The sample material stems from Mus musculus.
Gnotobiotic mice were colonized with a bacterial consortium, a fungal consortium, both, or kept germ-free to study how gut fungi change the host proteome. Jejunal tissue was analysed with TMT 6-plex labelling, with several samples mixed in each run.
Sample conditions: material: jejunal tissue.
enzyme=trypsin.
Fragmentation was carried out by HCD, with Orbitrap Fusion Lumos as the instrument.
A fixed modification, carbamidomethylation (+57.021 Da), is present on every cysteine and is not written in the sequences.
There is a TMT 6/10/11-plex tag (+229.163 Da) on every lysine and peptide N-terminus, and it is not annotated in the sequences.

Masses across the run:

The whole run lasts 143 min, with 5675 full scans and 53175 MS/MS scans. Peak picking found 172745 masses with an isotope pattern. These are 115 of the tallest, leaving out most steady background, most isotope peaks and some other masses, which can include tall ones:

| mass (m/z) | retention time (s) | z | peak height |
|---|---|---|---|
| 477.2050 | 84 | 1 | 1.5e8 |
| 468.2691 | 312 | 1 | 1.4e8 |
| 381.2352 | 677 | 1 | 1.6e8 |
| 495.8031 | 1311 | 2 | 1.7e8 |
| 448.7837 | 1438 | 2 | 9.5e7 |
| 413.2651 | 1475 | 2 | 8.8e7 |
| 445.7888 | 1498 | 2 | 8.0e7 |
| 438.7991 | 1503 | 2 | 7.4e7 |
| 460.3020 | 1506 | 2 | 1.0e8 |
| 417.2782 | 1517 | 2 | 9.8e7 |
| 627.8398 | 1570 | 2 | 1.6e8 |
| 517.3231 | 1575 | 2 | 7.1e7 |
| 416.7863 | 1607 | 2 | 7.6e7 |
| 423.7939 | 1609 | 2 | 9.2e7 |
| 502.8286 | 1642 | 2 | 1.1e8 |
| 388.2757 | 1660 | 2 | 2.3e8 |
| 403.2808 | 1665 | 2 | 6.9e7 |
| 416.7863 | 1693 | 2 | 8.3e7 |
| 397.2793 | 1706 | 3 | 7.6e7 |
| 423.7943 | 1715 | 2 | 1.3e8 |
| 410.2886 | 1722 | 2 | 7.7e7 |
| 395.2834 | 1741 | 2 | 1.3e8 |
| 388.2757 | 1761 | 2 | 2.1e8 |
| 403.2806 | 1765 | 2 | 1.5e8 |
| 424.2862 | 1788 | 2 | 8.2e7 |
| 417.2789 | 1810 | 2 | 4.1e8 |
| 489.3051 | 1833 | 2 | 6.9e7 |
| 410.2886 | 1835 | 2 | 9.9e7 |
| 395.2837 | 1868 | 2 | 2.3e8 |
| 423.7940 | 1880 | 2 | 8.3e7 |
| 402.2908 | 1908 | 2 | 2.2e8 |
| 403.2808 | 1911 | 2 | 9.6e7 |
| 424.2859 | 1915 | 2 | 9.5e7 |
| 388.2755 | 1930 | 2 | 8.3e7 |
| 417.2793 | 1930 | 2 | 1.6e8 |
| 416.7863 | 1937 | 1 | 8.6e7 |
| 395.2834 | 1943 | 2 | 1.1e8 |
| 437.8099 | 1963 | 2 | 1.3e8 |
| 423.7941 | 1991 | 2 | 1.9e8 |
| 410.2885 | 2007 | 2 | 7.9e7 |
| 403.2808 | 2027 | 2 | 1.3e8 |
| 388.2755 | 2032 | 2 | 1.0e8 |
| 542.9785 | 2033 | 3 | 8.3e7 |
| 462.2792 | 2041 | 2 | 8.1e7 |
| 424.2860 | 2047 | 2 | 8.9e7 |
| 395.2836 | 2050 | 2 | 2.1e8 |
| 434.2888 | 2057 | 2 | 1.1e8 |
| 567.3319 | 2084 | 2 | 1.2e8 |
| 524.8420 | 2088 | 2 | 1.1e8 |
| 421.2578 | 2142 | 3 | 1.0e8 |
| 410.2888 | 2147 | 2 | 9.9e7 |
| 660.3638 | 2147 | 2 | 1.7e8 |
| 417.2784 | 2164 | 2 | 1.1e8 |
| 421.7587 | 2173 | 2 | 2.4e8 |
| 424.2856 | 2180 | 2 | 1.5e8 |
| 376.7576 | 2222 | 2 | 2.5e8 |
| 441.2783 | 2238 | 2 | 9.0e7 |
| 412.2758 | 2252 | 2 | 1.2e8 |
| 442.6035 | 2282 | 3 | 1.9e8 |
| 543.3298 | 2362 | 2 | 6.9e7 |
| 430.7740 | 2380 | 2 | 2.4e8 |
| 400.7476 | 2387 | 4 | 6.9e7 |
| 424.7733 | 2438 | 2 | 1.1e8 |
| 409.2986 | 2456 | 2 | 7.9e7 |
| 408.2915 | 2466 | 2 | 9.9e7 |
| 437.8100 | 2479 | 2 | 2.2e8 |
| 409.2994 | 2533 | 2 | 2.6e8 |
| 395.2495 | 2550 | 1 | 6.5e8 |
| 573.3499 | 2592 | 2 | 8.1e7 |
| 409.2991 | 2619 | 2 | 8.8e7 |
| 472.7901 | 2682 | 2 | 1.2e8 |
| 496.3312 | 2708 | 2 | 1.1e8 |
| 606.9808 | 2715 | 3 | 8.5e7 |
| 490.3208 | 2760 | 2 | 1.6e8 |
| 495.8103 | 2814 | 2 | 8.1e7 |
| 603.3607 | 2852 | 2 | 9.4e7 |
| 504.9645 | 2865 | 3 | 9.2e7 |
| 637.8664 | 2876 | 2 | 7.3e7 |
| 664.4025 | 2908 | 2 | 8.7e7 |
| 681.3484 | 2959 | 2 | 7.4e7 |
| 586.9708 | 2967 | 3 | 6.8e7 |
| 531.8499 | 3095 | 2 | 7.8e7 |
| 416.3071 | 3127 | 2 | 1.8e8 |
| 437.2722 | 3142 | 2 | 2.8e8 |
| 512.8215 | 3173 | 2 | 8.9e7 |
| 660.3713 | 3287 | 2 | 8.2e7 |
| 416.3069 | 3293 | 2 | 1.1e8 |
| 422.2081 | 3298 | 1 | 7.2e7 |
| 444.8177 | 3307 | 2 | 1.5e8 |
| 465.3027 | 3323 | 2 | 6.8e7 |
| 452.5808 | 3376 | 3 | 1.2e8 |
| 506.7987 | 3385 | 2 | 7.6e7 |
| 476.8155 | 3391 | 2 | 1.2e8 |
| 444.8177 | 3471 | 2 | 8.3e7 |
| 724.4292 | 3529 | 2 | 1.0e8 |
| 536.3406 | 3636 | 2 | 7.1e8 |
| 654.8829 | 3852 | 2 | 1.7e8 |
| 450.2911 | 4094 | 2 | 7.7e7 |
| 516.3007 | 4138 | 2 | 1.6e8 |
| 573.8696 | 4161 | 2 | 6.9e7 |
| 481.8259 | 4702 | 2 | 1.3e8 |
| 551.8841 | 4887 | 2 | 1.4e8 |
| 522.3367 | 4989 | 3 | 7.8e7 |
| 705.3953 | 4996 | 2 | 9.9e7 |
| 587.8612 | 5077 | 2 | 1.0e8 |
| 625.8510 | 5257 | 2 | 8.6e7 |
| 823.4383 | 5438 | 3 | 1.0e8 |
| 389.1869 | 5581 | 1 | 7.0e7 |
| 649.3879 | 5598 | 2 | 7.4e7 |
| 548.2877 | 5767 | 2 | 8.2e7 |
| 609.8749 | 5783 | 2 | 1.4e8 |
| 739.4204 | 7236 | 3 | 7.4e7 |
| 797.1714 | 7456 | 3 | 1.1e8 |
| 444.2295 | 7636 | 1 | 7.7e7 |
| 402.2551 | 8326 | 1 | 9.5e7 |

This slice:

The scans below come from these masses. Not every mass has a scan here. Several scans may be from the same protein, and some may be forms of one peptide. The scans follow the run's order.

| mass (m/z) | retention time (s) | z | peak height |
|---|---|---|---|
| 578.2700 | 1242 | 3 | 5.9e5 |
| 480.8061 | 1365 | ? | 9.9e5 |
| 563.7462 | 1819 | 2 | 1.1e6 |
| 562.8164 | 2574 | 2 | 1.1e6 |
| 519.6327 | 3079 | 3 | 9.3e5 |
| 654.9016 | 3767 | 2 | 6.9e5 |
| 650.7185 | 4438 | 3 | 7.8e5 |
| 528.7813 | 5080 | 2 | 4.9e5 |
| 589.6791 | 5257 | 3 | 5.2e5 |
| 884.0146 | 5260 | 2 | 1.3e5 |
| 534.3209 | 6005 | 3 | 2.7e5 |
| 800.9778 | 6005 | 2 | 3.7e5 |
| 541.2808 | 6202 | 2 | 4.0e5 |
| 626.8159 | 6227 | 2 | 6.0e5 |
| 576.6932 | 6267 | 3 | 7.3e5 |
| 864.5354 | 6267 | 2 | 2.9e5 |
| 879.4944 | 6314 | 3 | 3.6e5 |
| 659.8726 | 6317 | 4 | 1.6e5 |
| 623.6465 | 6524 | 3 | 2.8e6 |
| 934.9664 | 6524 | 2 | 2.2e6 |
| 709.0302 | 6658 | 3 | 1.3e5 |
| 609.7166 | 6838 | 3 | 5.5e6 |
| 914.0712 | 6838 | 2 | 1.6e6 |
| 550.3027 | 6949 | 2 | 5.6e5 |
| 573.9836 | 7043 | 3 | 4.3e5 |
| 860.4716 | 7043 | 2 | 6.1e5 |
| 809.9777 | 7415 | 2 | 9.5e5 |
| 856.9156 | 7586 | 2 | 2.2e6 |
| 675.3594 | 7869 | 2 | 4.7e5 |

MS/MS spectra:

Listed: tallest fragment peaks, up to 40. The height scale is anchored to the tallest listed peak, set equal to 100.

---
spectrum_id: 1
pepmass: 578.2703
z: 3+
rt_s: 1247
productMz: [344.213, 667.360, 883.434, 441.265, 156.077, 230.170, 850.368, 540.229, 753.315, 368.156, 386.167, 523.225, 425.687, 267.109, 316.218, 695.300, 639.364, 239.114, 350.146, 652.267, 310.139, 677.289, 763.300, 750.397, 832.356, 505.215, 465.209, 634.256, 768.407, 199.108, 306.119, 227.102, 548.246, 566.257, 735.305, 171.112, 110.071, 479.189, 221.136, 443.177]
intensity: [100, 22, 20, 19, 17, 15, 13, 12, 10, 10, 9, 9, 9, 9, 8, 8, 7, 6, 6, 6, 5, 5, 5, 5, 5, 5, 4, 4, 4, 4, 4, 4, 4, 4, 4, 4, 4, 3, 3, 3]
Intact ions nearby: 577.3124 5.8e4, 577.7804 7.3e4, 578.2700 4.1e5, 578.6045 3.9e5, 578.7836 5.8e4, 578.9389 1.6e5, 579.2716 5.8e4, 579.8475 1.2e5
Leading candidate: NPPETDPTEHTEH, probability 0.99
From: Carboxylesterase 1C (Ces1c, P23953)
Peak labels: 110.071 is immonium H, 156.077 is y1, 171.112 is int. PT-28, 199.108 is int. PT, 227.102 is int. PE, 230.170 is whole tag, 239.114 is int. HT, 267.109 is y2-18, 316.218 is a1, 344.213 is b1, 368.156 is y3-18, 386.167 is y3, 425.687 is y7^2+, 441.265 is b2, 443.177 is int. PETD, 465.209 is int. PTEH, 505.215 is y4-18, 523.225 is y4, 540.229 is int. PPETD, 566.257 is int. PTEHT, 634.256 is y5-18, 639.364 is a4, 652.267 is y5, 667.360 is b4, 695.300 is y12^2+, 735.305 is y6-18, 750.397 is b5-18, 753.315 is y6, 768.407 is b5, 832.356 is y7-18, 850.368 is y7, 883.434 is b6

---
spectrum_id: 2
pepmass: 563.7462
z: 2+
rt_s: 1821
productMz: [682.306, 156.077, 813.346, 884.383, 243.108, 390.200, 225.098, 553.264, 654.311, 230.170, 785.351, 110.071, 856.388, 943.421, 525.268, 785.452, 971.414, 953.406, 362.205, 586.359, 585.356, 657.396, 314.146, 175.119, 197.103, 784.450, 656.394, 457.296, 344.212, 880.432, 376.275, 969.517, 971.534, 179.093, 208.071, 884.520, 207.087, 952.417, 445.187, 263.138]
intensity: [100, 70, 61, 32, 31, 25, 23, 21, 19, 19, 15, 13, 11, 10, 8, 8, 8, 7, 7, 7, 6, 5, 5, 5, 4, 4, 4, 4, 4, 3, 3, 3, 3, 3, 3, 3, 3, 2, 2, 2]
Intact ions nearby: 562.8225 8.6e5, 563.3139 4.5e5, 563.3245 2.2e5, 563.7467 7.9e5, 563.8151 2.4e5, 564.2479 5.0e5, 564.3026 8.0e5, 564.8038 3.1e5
Leading candidate: CYEMASH, probability 0.99
From: Profilin-1 (Pfn1, P62962)
Peak labels: 110.071 is immonium H, 156.077 is y1, 225.098 is y2-18, 230.170 is whole tag, 243.108 is y2, 314.146 is y3, 362.205 is a1, 390.200 is b1, 445.187 is y4, 525.268 is a2, 553.264 is b2, 654.311 is a3, 682.306 is b3, 785.351 is a4, 813.346 is b4, 856.388 is a5, 884.383 is b5, 943.421 is a6, 953.406 is b6-18, 971.414 is b6

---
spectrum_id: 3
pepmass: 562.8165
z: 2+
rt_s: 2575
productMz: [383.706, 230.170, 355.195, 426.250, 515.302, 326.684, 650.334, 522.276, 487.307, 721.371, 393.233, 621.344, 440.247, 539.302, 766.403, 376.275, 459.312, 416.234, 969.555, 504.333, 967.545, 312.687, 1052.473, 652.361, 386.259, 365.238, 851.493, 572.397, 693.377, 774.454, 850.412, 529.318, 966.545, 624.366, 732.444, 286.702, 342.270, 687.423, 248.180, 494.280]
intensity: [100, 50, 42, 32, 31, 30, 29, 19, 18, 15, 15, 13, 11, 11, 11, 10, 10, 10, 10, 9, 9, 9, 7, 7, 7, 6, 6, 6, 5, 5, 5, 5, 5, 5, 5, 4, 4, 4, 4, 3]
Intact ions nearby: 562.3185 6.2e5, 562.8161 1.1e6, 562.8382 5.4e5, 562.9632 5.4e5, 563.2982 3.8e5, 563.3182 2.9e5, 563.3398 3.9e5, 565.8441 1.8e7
Leading candidate: EGVHGGLIN, probability 0.90
From: Profilin-1 (Pfn1, P62962)
Peak labels: 230.170 is whole tag, 326.684 is b4^2+, 355.195 is b5^2+, 383.706 is b6^2+, 416.234 is b2, 440.247 is b7^2+, 487.307 is a3, 515.302 is b3, 624.366 is a4, 652.361 is b4, 766.403 is b6

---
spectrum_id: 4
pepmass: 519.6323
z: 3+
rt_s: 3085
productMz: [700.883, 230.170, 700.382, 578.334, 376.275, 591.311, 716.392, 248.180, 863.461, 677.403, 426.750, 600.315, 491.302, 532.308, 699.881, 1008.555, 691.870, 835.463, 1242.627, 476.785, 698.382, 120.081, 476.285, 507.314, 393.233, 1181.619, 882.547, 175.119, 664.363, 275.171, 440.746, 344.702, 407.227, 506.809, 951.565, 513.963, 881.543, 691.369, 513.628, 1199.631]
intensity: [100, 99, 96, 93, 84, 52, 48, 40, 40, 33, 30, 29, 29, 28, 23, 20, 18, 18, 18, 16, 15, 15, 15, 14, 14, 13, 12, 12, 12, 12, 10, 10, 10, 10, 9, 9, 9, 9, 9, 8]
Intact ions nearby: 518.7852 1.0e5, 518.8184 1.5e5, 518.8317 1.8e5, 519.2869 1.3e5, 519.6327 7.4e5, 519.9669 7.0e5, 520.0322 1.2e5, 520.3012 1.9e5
Leading candidate: YRPSFVSDK, probability 0.99
From: Carboxylesterase 1C (Ces1c, P23953)
Peak labels: 120.081 is immonium F, 230.170 is whole tag, 275.171 is b2^2+, 376.275 is y1, 393.233 is b1, 440.746 is b5^2+, 491.302 is y2, 513.628 is precursor-18^3+, 513.963 is precursor-18^3+ isotope, 532.308 is b2-17, 578.334 is y3, 591.311 is b8^2+, 677.403 is y4, 716.392 is b4-17, 863.461 is b5-17, 1008.555 is y7, 1181.619 is b8

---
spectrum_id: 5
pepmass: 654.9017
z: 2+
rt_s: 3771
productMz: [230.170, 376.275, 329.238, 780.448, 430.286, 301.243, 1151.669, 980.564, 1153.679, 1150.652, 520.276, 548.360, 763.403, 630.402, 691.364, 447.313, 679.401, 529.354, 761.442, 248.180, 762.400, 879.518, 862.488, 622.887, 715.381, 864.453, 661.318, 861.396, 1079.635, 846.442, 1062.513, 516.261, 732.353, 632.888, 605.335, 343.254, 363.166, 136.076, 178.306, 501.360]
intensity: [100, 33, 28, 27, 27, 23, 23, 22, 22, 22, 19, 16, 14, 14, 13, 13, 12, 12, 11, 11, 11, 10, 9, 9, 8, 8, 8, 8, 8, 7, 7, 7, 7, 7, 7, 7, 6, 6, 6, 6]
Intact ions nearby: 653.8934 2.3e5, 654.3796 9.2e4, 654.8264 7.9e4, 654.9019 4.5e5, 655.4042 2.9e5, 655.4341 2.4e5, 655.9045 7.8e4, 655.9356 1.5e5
Leading candidate: VTVTMTAK, probability 0.99
From: Profilin-1 (Pfn1, P62962)
Peak labels: 230.170 is whole tag, 301.243 is a1, 329.238 is b1, 376.275 is y1, 430.286 is b2, 447.313 is y2, 501.360 is a3, 529.354 is b3, 548.360 is y3, 630.402 is b4, 679.401 is y4, 761.442 is b5, 780.448 is y5, 862.488 is b6, 879.518 is y6, 980.564 is y7

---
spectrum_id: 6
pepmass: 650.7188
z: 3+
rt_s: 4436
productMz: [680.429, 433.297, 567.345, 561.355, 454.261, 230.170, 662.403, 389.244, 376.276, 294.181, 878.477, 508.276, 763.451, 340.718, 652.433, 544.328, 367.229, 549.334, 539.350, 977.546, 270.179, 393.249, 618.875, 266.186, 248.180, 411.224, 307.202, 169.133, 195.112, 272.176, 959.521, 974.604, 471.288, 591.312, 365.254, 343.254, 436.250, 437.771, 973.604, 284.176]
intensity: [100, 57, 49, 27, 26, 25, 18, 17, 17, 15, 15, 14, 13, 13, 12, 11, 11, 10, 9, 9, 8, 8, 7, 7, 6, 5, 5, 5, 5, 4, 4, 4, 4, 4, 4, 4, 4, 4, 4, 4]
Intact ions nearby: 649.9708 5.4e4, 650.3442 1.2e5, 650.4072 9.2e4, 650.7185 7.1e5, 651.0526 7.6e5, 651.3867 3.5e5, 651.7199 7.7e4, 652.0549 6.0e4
Leading candidate: HSLLPPVVDTTQGK, probability 0.99
From: Carboxylesterase 1C (Ces1c, P23953)
Peak labels: 195.112 is int. PP, 230.170 is whole tag, 284.176 is b3^2+, 294.181 is int. PPV, 340.718 is b4^2+, 367.229 is b1, 376.276 is y1, 389.244 is b5^2+, 393.249 is int. PPVV, 411.224 is int. PVVD, 433.297 is y2, 436.250 is b2-18, 437.771 is b6^2+, 454.261 is b2, 508.276 is int. PPVVD, 539.350 is a3, 544.328 is y3-17, 549.334 is b3-18, 561.355 is y3, 567.345 is b3, 652.433 is a4, 662.403 is y4, 680.429 is b4, 763.451 is y5, 878.477 is y6, 973.604 is b7, 974.604 is b7 isotope, 977.546 is y7

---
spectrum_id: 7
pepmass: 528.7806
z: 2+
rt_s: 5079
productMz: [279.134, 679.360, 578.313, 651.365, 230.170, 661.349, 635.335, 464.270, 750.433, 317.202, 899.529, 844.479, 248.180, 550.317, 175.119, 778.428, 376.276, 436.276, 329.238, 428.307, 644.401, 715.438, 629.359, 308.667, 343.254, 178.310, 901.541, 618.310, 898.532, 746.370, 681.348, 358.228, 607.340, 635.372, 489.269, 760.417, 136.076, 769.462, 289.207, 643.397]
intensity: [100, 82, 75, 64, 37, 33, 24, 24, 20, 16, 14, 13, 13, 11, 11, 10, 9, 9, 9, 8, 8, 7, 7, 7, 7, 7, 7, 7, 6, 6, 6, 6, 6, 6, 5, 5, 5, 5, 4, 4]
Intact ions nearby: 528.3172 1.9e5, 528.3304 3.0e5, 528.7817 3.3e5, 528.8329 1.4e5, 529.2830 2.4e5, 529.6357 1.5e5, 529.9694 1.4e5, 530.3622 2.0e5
Leading candidate: SFNTVPY, probability 0.95
From: Carboxylesterase 1C (Ces1c, P23953) (or a close relative)
Peak labels: 136.076 is immonium Y, 230.170 is whole tag, 279.134 is y2, 289.207 is a1, 317.202 is b1, 436.276 is a2, 464.270 is b2, 550.317 is a3, 578.313 is b3, 651.365 is a4, 661.349 is b4-18, 679.360 is b4, 750.433 is a5, 760.417 is b5-18, 778.428 is b5

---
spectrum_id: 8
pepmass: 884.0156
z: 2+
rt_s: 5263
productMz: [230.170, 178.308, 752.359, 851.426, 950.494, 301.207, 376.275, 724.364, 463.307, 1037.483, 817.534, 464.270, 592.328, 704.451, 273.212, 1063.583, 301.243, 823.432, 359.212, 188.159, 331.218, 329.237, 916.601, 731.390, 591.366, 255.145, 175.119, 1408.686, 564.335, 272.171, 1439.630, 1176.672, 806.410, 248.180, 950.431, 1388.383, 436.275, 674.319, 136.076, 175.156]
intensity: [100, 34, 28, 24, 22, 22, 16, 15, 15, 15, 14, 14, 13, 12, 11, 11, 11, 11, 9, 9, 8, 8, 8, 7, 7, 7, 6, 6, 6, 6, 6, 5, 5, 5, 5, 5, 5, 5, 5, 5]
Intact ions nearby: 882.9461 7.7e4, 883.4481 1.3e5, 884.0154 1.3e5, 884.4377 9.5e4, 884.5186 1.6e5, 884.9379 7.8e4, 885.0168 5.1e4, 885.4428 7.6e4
Leading candidate: AYQCVVLLQSK, probability 0.99
From: Arginine--tRNA ligase, cytoplasmic (Rars1, Q9D0I9)
Peak labels: 136.076 is immonium Y, 230.170 is whole tag, 273.212 is a1, 301.207 is b1, 376.275 is y1, 436.275 is a2, 463.307 is y2, 464.270 is b2, 564.335 is a3, 591.366 is y3, 592.328 is b3, 704.451 is y4, 724.364 is a4, 752.359 is b4, 817.534 is y5, 823.432 is a5, 851.426 is b5, 916.601 is y6, 950.494 is b6, 1063.583 is b7, 1176.672 is b8

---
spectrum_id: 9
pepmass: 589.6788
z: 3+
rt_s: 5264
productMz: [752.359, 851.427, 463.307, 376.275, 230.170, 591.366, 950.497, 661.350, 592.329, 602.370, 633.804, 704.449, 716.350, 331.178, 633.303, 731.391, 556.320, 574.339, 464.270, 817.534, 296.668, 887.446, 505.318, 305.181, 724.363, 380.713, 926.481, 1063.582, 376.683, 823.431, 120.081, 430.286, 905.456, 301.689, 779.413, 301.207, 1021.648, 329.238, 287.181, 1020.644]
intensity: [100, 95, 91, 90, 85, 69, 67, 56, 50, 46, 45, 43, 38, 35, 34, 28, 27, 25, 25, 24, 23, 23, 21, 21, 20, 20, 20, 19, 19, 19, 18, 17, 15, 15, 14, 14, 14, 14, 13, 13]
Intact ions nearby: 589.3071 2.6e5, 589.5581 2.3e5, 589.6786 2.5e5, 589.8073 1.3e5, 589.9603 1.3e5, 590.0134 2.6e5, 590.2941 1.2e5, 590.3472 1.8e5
The same neutral mass as scan 8, in a different charge state and at about the same time. Shared peaks include scan 8's b5, b6, b7, y1, y2, y3, y4 and y5.
Leading candidate: AYQCVVLLQSK, probability 0.99
From: Arginine--tRNA ligase, cytoplasmic (Rars1, Q9D0I9)
Peak labels: 230.170 is whole tag, 287.181 is y3-18^2+, 301.207 is b1, 376.275 is y1, 463.307 is y2, 464.270 is b2, 574.339 is y3-17, 591.366 is y3, 592.329 is b3, 704.449 is y4, 724.363 is a4, 752.359 is b4, 817.534 is y5, 823.431 is a5, 851.427 is b5, 950.497 is b6, 1063.582 is b7

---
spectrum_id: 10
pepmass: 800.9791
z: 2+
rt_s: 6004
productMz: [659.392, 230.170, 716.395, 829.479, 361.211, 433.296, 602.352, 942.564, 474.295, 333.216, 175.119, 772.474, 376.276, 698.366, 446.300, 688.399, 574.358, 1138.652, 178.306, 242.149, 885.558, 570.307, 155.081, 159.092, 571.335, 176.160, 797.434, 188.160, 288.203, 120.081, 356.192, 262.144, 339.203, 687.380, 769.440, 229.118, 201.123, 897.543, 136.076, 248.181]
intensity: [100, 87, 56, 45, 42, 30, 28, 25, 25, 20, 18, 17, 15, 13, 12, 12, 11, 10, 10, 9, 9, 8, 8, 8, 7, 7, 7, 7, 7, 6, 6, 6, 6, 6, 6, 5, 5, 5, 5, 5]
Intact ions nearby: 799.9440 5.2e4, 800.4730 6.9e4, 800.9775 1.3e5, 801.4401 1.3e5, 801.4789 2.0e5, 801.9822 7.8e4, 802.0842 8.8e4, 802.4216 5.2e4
Leading candidate: MLQNLLPEGK, probability 0.99
From: Carboxylesterase 1C (Ces1c, P23953)
Peak labels: 230.170 is whole tag, 242.149 is int. LQ, 333.216 is a1, 356.192 is int. LQN, 361.211 is b1, 376.276 is y1, 433.296 is y2, 446.300 is a2, 474.295 is b2, 574.358 is a3, 602.352 is b3, 659.392 is y4, 688.399 is a4, 716.395 is b4, 772.474 is y5, 829.479 is b5, 885.558 is y6, 942.564 is b6

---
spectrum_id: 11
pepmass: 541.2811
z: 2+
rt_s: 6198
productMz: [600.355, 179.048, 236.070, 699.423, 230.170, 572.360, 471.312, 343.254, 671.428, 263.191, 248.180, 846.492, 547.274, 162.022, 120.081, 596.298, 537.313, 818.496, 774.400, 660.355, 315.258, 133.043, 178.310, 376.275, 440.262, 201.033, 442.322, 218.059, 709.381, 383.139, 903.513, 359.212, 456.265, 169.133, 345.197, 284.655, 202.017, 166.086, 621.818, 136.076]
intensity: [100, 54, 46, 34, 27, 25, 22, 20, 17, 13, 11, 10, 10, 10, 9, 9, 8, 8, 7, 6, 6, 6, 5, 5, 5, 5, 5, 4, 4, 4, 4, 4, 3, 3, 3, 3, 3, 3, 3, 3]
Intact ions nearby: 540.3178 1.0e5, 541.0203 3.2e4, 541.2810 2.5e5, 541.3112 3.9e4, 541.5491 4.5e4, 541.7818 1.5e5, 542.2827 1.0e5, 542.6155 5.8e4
Leading candidate: LQEVFGC, probability 0.99
From: Arginine--tRNA ligase, cytoplasmic (Rars1, Q9D0I9)
Peak labels: 120.081 is immonium F, 133.043 is immonium C(cam), 179.048 is y1, 218.059 is y2-18, 230.170 is whole tag, 236.070 is y2, 315.258 is a1, 343.254 is b1, 383.139 is y3, 471.312 is b2, 572.360 is a3, 600.355 is b3, 671.428 is a4, 699.423 is b4, 818.496 is a5, 846.492 is b5, 903.513 is b6

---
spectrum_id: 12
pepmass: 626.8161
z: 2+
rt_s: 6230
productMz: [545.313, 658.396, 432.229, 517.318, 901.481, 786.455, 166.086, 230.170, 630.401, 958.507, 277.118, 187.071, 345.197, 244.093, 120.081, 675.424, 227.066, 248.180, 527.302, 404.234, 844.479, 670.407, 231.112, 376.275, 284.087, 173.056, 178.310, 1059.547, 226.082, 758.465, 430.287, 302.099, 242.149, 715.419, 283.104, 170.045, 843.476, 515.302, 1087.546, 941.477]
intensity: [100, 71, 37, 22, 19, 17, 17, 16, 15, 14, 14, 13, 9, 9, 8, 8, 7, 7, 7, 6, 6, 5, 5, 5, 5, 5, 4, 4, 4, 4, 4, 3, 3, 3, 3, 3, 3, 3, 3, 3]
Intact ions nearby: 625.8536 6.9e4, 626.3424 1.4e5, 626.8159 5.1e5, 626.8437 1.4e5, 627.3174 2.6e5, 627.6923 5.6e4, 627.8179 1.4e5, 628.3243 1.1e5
Leading candidate: DSLLQDGEF, probability 0.99
From: Profilin-1 (Pfn1, P62962)
Peak labels: 120.081 is immonium F, 166.086 is y1, 173.056 is int. DG, 187.071 is int. GE, 230.170 is whole tag, 242.149 is int. LQ, 244.093 is int. QD, 277.118 is y2-18, 284.087 is int. DGE-18, 302.099 is int. DGE, 345.197 is b1, 404.234 is a2, 432.229 is b2, 517.318 is a3, 527.302 is b3-18, 545.313 is b3, 630.401 is a4, 658.396 is b4, 758.465 is a5, 786.455 is b5, 901.481 is b6, 941.477 is b7-17, 958.507 is b7, 1059.547 is a8, 1087.546 is b8

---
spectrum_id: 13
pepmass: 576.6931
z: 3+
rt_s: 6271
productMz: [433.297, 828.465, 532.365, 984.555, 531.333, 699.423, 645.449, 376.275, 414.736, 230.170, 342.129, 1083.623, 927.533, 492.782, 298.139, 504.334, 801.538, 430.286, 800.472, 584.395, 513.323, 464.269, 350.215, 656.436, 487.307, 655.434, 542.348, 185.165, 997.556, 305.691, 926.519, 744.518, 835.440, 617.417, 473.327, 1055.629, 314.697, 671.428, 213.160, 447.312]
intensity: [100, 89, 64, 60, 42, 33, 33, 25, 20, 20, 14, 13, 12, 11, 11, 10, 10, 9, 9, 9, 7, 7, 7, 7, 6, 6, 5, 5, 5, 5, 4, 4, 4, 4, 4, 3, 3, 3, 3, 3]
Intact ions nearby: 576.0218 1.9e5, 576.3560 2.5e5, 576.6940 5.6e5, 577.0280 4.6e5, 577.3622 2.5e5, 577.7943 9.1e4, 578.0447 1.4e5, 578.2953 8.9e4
Leading candidate: SITPAEVGVLVGK, probability 0.99
From: Profilin-1 (Pfn1, P62962)
Peak labels: 185.165 is int. VL-28, 213.160 is int. VL, 230.170 is whole tag, 298.139 is int. PAE, 376.275 is y1, 430.286 is b2, 433.297 is y2, 513.323 is b3-18, 531.333 is b3, 532.365 is y3, 645.449 is y4, 671.428 is a5, 699.423 is b5, 744.518 is y5, 800.472 is a6, 801.538 is y6, 828.465 is b6, 927.533 is b7, 984.555 is b8, 1055.629 is a9, 1083.623 is b9

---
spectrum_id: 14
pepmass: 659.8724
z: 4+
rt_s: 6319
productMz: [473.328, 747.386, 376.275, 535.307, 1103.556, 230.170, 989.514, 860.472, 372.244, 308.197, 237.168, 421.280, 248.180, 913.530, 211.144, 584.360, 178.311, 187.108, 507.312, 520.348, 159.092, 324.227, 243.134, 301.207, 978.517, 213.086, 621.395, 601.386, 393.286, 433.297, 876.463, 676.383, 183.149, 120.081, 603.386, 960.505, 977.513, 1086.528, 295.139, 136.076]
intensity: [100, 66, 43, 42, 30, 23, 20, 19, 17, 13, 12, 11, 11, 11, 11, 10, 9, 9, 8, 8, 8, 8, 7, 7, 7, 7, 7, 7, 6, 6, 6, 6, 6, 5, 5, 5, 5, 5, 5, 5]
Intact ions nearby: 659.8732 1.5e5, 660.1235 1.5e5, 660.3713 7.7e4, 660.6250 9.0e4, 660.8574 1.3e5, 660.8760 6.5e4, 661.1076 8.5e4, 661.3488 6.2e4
Leading candidate: AAYPDLENPPLIVTPSQQPK, probability 0.99
From: Arginine--tRNA ligase, cytoplasmic (Rars1, Q9D0I9)
Peak labels: 136.076 is immonium Y, 183.149 is int. PL-28, 211.144 is int. PL, 213.086 is int. PD, 230.170 is whole tag, 237.168 is y2^2+, 243.134 is int. LE, 301.207 is b1, 308.197 is int. PPL, 324.227 is int. PLI, 372.244 is b2, 376.275 is y1, 421.280 is int. PPLI, 473.328 is y2, 507.312 is a3, 520.348 is int. PPLIV, 535.307 is b3, 584.360 is y3-17, 601.386 is y3, 621.395 is int. PPLIVT, 747.386 is b5, 860.472 is b6, 913.530 is y6, 989.514 is b7, 1086.528 is b8-17, 1103.556 is b8

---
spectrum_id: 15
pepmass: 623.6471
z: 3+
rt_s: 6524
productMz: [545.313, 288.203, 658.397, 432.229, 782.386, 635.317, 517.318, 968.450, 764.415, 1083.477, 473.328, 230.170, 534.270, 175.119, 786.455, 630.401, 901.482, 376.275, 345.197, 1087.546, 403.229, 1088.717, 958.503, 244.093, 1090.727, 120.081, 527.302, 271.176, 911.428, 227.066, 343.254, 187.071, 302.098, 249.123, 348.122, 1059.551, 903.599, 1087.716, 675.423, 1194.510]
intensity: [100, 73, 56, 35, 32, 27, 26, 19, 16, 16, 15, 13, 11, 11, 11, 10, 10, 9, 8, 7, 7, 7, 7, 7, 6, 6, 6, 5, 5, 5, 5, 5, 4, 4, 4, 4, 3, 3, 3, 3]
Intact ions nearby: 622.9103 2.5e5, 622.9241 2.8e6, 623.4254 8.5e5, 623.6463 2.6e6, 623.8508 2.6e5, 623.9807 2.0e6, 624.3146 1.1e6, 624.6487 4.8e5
Against scan 12, the neutral mass is about 616.30 Da heavier. The peaks in common include that scan's b1, b2, b3, b4, b5, b6, b7 and b8. Shifted by that mass: that scan's y1 to 782.386 (y6 here).
Leading candidate: DSLLQDGEFTMDLR, probability 0.99
From: Profilin-1 (Pfn1, P62962)
Peak labels: 120.081 is immonium F, 175.119 is y1, 187.071 is int. GE, 230.170 is whole tag, 244.093 is int. QD, 249.123 is int. FT, 271.176 is y2-17, 288.203 is y2, 302.098 is int. DGE, 345.197 is b1, 348.122 is int. TMD, 403.229 is y3, 432.229 is b2, 517.318 is a3, 527.302 is b3-18, 534.270 is y4, 545.313 is b3, 630.401 is a4, 635.317 is y5, 658.397 is b4, 782.386 is y6, 786.455 is b5, 901.482 is b6, 911.428 is y7, 958.503 is b7, 968.450 is y8, 1059.551 is a8, 1083.477 is y9, 1087.546 is b8, 1194.510 is y10-17

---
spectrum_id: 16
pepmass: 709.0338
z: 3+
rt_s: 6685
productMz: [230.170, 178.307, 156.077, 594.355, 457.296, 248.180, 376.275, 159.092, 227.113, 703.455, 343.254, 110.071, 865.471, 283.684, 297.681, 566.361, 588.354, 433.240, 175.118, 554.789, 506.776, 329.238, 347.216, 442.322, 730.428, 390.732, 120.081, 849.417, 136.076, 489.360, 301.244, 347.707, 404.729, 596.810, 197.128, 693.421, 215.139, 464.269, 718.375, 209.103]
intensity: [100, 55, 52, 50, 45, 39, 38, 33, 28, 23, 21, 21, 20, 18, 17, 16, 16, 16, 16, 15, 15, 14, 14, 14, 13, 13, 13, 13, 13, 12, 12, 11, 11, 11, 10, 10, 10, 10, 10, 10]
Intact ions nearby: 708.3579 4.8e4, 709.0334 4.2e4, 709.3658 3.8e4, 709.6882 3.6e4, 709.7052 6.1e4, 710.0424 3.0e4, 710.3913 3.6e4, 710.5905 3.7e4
Leading candidate: LNHVGDWGTQFGMLIAH, probability 0.99
From: Arginine--tRNA ligase, cytoplasmic (Rars1, Q9D0I9)
Peak labels: 110.071 is immonium H, 120.081 is immonium F, 156.077 is y1, 159.092 is immonium W, 209.103 is y2-18, 227.113 is y2, 230.170 is whole tag, 297.681 is b3^2+, 343.254 is b1, 347.216 is b4^2+, 433.240 is b6^2+, 457.296 is b2, 554.789 is b8^2+, 566.361 is a3, 594.355 is b3, 693.421 is b4, 865.471 is b6

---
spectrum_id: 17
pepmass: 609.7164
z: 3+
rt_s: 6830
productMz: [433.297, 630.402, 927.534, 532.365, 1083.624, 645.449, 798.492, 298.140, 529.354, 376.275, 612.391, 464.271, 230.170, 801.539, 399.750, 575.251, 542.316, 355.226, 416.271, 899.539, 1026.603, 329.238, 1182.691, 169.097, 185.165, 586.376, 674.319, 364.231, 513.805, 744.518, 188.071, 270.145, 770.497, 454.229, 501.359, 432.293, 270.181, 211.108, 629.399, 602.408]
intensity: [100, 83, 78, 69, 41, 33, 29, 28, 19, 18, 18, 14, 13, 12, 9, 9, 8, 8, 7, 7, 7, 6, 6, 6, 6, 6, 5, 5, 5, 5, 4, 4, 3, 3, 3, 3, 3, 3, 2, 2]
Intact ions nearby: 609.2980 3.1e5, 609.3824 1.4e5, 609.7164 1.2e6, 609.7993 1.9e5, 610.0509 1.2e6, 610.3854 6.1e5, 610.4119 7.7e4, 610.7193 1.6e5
Against scan 13, this peptide measures about 99.07 Da heavier. Shared peaks include that scan's y1, y2, y3, y4, y5 and y6. Moved by the same mass: scan 13's b2 to 529.354 (b3 here), b3 to 630.402 (b4 here), b5 to 798.492 (b6 here), b6 to 927.534 (b7 here), b7 to 1026.603 (b8 here).
Leading candidate: VSITPAEVGVLVGK, probability 0.99
From: Profilin-1 (Pfn1, P62962)
Peak labels: 169.097 is int. PA, 230.170 is whole tag, 270.145 is int. TPA, 270.181 is int. GVL, 298.140 is int. PAE, 329.238 is b1, 376.275 is y1, 416.271 is b2, 433.297 is y2, 454.229 is int. PAEVG, 501.359 is a3, 529.354 is b3, 532.365 is y3, 602.408 is a4, 612.391 is b4-18, 630.402 is b4, 645.449 is y4, 744.518 is y5, 770.497 is a6, 798.492 is b6, 801.539 is y6, 899.539 is a7, 927.534 is b7, 1026.603 is b8, 1083.624 is b9, 1182.691 is b10

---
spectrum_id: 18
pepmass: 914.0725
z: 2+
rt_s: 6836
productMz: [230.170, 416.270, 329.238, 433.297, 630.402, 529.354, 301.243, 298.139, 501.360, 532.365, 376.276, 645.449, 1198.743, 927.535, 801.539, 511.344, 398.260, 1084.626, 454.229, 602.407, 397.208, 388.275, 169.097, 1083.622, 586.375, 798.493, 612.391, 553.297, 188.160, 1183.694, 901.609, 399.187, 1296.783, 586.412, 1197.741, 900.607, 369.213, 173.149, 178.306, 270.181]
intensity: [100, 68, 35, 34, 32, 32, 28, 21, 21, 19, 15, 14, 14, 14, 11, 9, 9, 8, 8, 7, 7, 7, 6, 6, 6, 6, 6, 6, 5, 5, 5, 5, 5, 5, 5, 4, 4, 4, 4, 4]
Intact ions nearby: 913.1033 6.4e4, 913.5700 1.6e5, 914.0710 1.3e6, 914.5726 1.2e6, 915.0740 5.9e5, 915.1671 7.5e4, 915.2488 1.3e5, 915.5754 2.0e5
The same neutral mass as scan 17, in a different charge state and at about the same time. Shared peaks include scan 17's b6, b7, b9, y1, y2, y3, y4 and y6.
Leading candidate: VSITPAEVGVLVGK, probability 0.99
From: Profilin-1 (Pfn1, P62962)
Peak labels: 169.097 is int. PA, 230.170 is whole tag, 270.181 is int. GVL, 298.139 is int. PAE, 301.243 is a1, 329.238 is b1, 376.276 is y1, 388.275 is a2, 397.208 is int. PAEV, 398.260 is b2-18, 399.187 is int. TPAE, 416.270 is b2, 433.297 is y2, 454.229 is int. PAEVG, 501.360 is a3, 511.344 is b3-18, 529.354 is b3, 532.365 is y3, 553.297 is int. PAEVGV, 602.407 is a4, 612.391 is b4-18, 630.402 is b4, 645.449 is y4, 798.493 is b6, 801.539 is y6, 900.607 is y7, 901.609 is y7 isotope, 927.535 is b7, 1083.622 is b9, 1084.626 is b9 isotope, 1197.741 is y10

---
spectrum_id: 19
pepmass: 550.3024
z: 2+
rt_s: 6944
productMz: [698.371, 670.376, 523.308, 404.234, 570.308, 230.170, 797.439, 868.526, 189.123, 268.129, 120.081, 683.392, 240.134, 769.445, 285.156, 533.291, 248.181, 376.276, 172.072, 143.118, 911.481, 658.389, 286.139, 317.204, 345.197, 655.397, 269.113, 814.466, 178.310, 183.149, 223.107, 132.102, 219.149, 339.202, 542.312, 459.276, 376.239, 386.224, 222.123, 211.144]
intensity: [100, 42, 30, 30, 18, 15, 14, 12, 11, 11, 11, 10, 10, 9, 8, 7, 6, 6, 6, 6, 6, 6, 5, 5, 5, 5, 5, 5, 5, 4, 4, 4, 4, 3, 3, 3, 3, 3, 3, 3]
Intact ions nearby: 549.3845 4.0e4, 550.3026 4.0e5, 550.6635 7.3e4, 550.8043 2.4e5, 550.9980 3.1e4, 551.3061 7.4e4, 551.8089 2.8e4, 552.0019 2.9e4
Leading candidate: SSFFVNGL, probability 0.99
From: Profilin-1 (Pfn1, P62962)
Peak labels: 120.081 is immonium F, 132.102 is y1, 172.072 is int. NG, 189.123 is y2, 230.170 is whole tag, 285.156 is y3-18, 286.139 is y3-17, 317.204 is b1, 376.239 is a2, 386.224 is b2-18, 404.234 is b2, 523.308 is a3, 533.291 is b3-18, 670.376 is a4, 698.371 is b4, 769.445 is a5, 797.439 is b5, 911.481 is b6

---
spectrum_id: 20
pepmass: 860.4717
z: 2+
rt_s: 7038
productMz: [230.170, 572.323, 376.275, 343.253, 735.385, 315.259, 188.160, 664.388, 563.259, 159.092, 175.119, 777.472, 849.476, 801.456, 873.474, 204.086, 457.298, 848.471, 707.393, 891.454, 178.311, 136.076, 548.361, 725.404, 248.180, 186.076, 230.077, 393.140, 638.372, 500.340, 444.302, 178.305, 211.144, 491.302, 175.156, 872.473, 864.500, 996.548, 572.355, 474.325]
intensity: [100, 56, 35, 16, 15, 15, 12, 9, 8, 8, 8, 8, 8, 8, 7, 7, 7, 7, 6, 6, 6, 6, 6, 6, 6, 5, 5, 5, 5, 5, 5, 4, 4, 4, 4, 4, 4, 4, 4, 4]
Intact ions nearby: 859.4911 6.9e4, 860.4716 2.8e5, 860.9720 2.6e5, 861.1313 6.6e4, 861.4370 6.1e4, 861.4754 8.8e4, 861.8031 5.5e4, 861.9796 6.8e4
Leading candidate: LNDYIFSFDK, probability 0.99
From: Arginine--tRNA ligase, cytoplasmic (Rars1, Q9D0I9)
Peak labels: 136.076 is immonium Y, 230.077 is int. ND, 230.170 is whole tag, 315.259 is a1, 343.253 is b1, 376.275 is y1, 393.140 is int. NDY, 457.298 is b2, 491.302 is y2, 572.323 is b3, 638.372 is y3, 707.393 is y4-18, 725.404 is y4, 735.385 is b4, 848.471 is b5, 872.473 is y5

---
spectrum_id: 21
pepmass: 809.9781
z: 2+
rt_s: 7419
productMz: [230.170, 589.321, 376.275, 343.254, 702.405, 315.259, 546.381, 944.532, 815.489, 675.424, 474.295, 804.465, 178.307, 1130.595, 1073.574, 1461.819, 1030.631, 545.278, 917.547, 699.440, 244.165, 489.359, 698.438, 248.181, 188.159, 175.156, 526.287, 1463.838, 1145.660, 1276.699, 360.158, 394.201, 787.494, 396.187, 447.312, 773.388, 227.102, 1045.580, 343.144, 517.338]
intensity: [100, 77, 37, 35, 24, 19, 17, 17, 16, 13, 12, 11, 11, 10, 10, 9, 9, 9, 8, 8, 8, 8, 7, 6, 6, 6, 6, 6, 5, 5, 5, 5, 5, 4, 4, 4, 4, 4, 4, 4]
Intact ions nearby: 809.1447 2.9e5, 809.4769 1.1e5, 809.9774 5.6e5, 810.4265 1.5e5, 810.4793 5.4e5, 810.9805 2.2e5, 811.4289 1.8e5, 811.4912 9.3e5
Leading candidate: LMDLLEEGLK, probability 0.99
From: Arginine--tRNA ligase, cytoplasmic (Rars1, Q9D0I9)
Peak labels: 230.170 is whole tag, 315.259 is a1, 343.254 is b1, 360.158 is int. MDL, 376.275 is y1, 474.295 is b2, 489.359 is y2, 546.381 is y3, 589.321 is b3, 675.424 is y4, 702.405 is b4, 787.494 is a5, 804.465 is y5, 815.489 is b5, 917.547 is y6, 944.532 is b6, 1030.631 is y7, 1045.580 is a7, 1073.574 is b7, 1130.595 is b8, 1145.660 is y8, 1276.699 is y9

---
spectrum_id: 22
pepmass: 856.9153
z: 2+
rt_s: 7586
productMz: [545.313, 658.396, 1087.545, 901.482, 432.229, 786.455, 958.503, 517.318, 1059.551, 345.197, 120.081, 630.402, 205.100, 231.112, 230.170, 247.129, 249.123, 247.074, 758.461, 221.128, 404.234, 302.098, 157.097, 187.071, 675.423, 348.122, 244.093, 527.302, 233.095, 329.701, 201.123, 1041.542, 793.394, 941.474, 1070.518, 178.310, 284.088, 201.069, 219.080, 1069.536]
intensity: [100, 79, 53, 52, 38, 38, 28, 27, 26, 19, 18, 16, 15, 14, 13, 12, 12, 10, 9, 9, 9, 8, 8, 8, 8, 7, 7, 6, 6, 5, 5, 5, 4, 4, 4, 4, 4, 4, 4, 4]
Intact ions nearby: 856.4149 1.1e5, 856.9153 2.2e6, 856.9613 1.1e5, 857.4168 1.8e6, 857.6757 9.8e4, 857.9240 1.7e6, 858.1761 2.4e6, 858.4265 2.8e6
Relative to scan 15, this peptide measures about 156.10 Da lighter. Shared peaks include scan 15's b1, b2, b3, b4, b5, b6, b7 and b8. Moved by the same mass: that scan's y3 to 247.129 (y2 here).
Leading candidate: DSLLQDGEFTMDL, probability 0.99
From: Profilin-1 (Pfn1, P62962)
Peak labels: 120.081 is immonium F, 187.071 is int. GE, 201.123 is int. SL, 205.100 is int. TM-28, 219.080 is int. MD-28, 221.128 is int. FT-28, 230.170 is whole tag, 231.112 is int. FT-18, 233.095 is int. TM, 244.093 is int. QD, 247.074 is int. MD, 247.129 is y2, 249.123 is int. FT, 284.088 is int. DGE-18, 302.098 is int. DGE, 345.197 is b1, 348.122 is int. TMD, 404.234 is a2, 432.229 is b2, 517.318 is a3, 527.302 is b3-18, 545.313 is b3, 630.402 is a4, 658.396 is b4, 758.461 is a5, 786.455 is b5, 901.482 is b6, 941.474 is b7-17, 958.503 is b7, 1059.551 is a8, 1069.536 is b8-18, 1070.518 is b8-17, 1087.545 is b8

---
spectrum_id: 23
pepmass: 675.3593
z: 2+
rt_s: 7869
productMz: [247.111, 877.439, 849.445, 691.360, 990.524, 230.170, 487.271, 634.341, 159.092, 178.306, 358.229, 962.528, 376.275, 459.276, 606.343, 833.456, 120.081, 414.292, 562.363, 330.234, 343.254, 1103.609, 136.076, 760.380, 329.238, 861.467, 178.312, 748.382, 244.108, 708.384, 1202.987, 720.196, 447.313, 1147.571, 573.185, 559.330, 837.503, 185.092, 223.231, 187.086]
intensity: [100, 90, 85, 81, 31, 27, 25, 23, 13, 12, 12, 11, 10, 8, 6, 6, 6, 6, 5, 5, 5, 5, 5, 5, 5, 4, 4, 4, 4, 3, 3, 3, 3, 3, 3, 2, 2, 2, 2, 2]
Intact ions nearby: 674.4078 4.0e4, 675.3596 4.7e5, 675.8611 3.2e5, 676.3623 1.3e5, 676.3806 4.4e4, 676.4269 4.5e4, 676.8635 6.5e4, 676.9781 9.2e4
Leading candidate: QEFGWIIPM, probability 0.99
From: Carboxylesterase 1C (Ces1c, P23953)
Peak labels: 120.081 is immonium F, 159.092 is immonium W, 230.170 is whole tag, 244.108 is int. GW, 247.111 is y2, 330.234 is a1, 358.229 is b1, 459.276 is a2, 487.271 is b2, 606.343 is a3, 634.341 is b3, 691.360 is b4, 849.445 is a5, 877.439 is b5, 962.528 is a6, 990.524 is b6, 1103.609 is b7

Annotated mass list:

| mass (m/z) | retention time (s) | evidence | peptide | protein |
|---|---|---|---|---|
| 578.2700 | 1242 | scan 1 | NPPETDPTEHTEH | Ces1c |
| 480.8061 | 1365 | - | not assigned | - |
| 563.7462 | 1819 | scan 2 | CYEMASH | Pfn1 |
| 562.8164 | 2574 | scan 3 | EGVHGGLIN | Pfn1 |
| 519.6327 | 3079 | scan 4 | YRPSFVSDK | Ces1c |
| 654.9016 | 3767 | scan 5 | VTVTMTAK | Pfn1 |
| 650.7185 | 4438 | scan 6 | HSLLPPVVDTTQGK | Ces1c |
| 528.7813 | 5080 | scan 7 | SFNTVPY | Ces1c (or a close relative) |
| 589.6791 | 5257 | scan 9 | AYQCVVLLQSK | Rars1 |
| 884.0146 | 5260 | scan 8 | AYQCVVLLQSK | Rars1 |
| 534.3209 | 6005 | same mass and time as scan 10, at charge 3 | MLQNLLPEGK | Ces1c |
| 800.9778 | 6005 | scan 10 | MLQNLLPEGK | Ces1c |
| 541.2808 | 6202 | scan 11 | LQEVFGC | Rars1 |
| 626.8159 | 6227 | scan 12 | DSLLQDGEF | Pfn1 |
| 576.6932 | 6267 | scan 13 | SITPAEVGVLVGK | Pfn1 |
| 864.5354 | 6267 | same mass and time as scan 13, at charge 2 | SITPAEVGVLVGK | Pfn1 |
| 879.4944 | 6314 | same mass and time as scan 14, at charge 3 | AAYPDLENPPLIVTPSQQPK | Rars1 |
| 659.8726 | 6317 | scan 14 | AAYPDLENPPLIVTPSQQPK | Rars1 |
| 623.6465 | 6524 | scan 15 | DSLLQDGEFTMDLR | Pfn1 |
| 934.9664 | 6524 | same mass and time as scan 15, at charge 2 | DSLLQDGEFTMDLR | Pfn1 |
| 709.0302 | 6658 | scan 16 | LNHVGDWGTQFGMLIAH | Rars1 |
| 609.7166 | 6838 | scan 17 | VSITPAEVGVLVGK | Pfn1 |
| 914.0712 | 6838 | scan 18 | VSITPAEVGVLVGK | Pfn1 |
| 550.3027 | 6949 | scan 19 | SSFFVNGL | Pfn1 |
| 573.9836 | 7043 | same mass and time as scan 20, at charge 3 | LNDYIFSFDK | Rars1 |
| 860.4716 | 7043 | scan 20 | LNDYIFSFDK | Rars1 |
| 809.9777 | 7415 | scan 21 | LMDLLEEGLK | Rars1 |
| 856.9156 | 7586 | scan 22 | DSLLQDGEFTMDL | Pfn1 |
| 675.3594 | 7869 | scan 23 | QEFGWIIPM | Ces1c |

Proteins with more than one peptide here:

- Scans 1, 4, 6, 7, 10 and 23: 6 peptides of Carboxylesterase 1C (Ces1c, P23953). These scans cover residues 19-32, 328-334, 341-359, 438-446 and 541-553 of its 554 residues. 1 of the peptides could also come from a close relative.
- Scans 2, 3, 5, 12, 13, 15, 17, 18, 19 and 22: 9 peptides of Profilin-1 (Pfn1, P62962). These scans cover residues 41-54, 57-64, 76-89, 101-108, 117-125 and 128-134 of its 140 residues.
- Scans 8, 9, 11, 14, 16, 20 and 21: 6 peptides of Arginine--tRNA ligase, cytoplasmic (Rars1, Q9D0I9). These scans cover residues 80-86, 90-109, 235-251, 290-300, 462-471 and 513-522 of its 660 residues.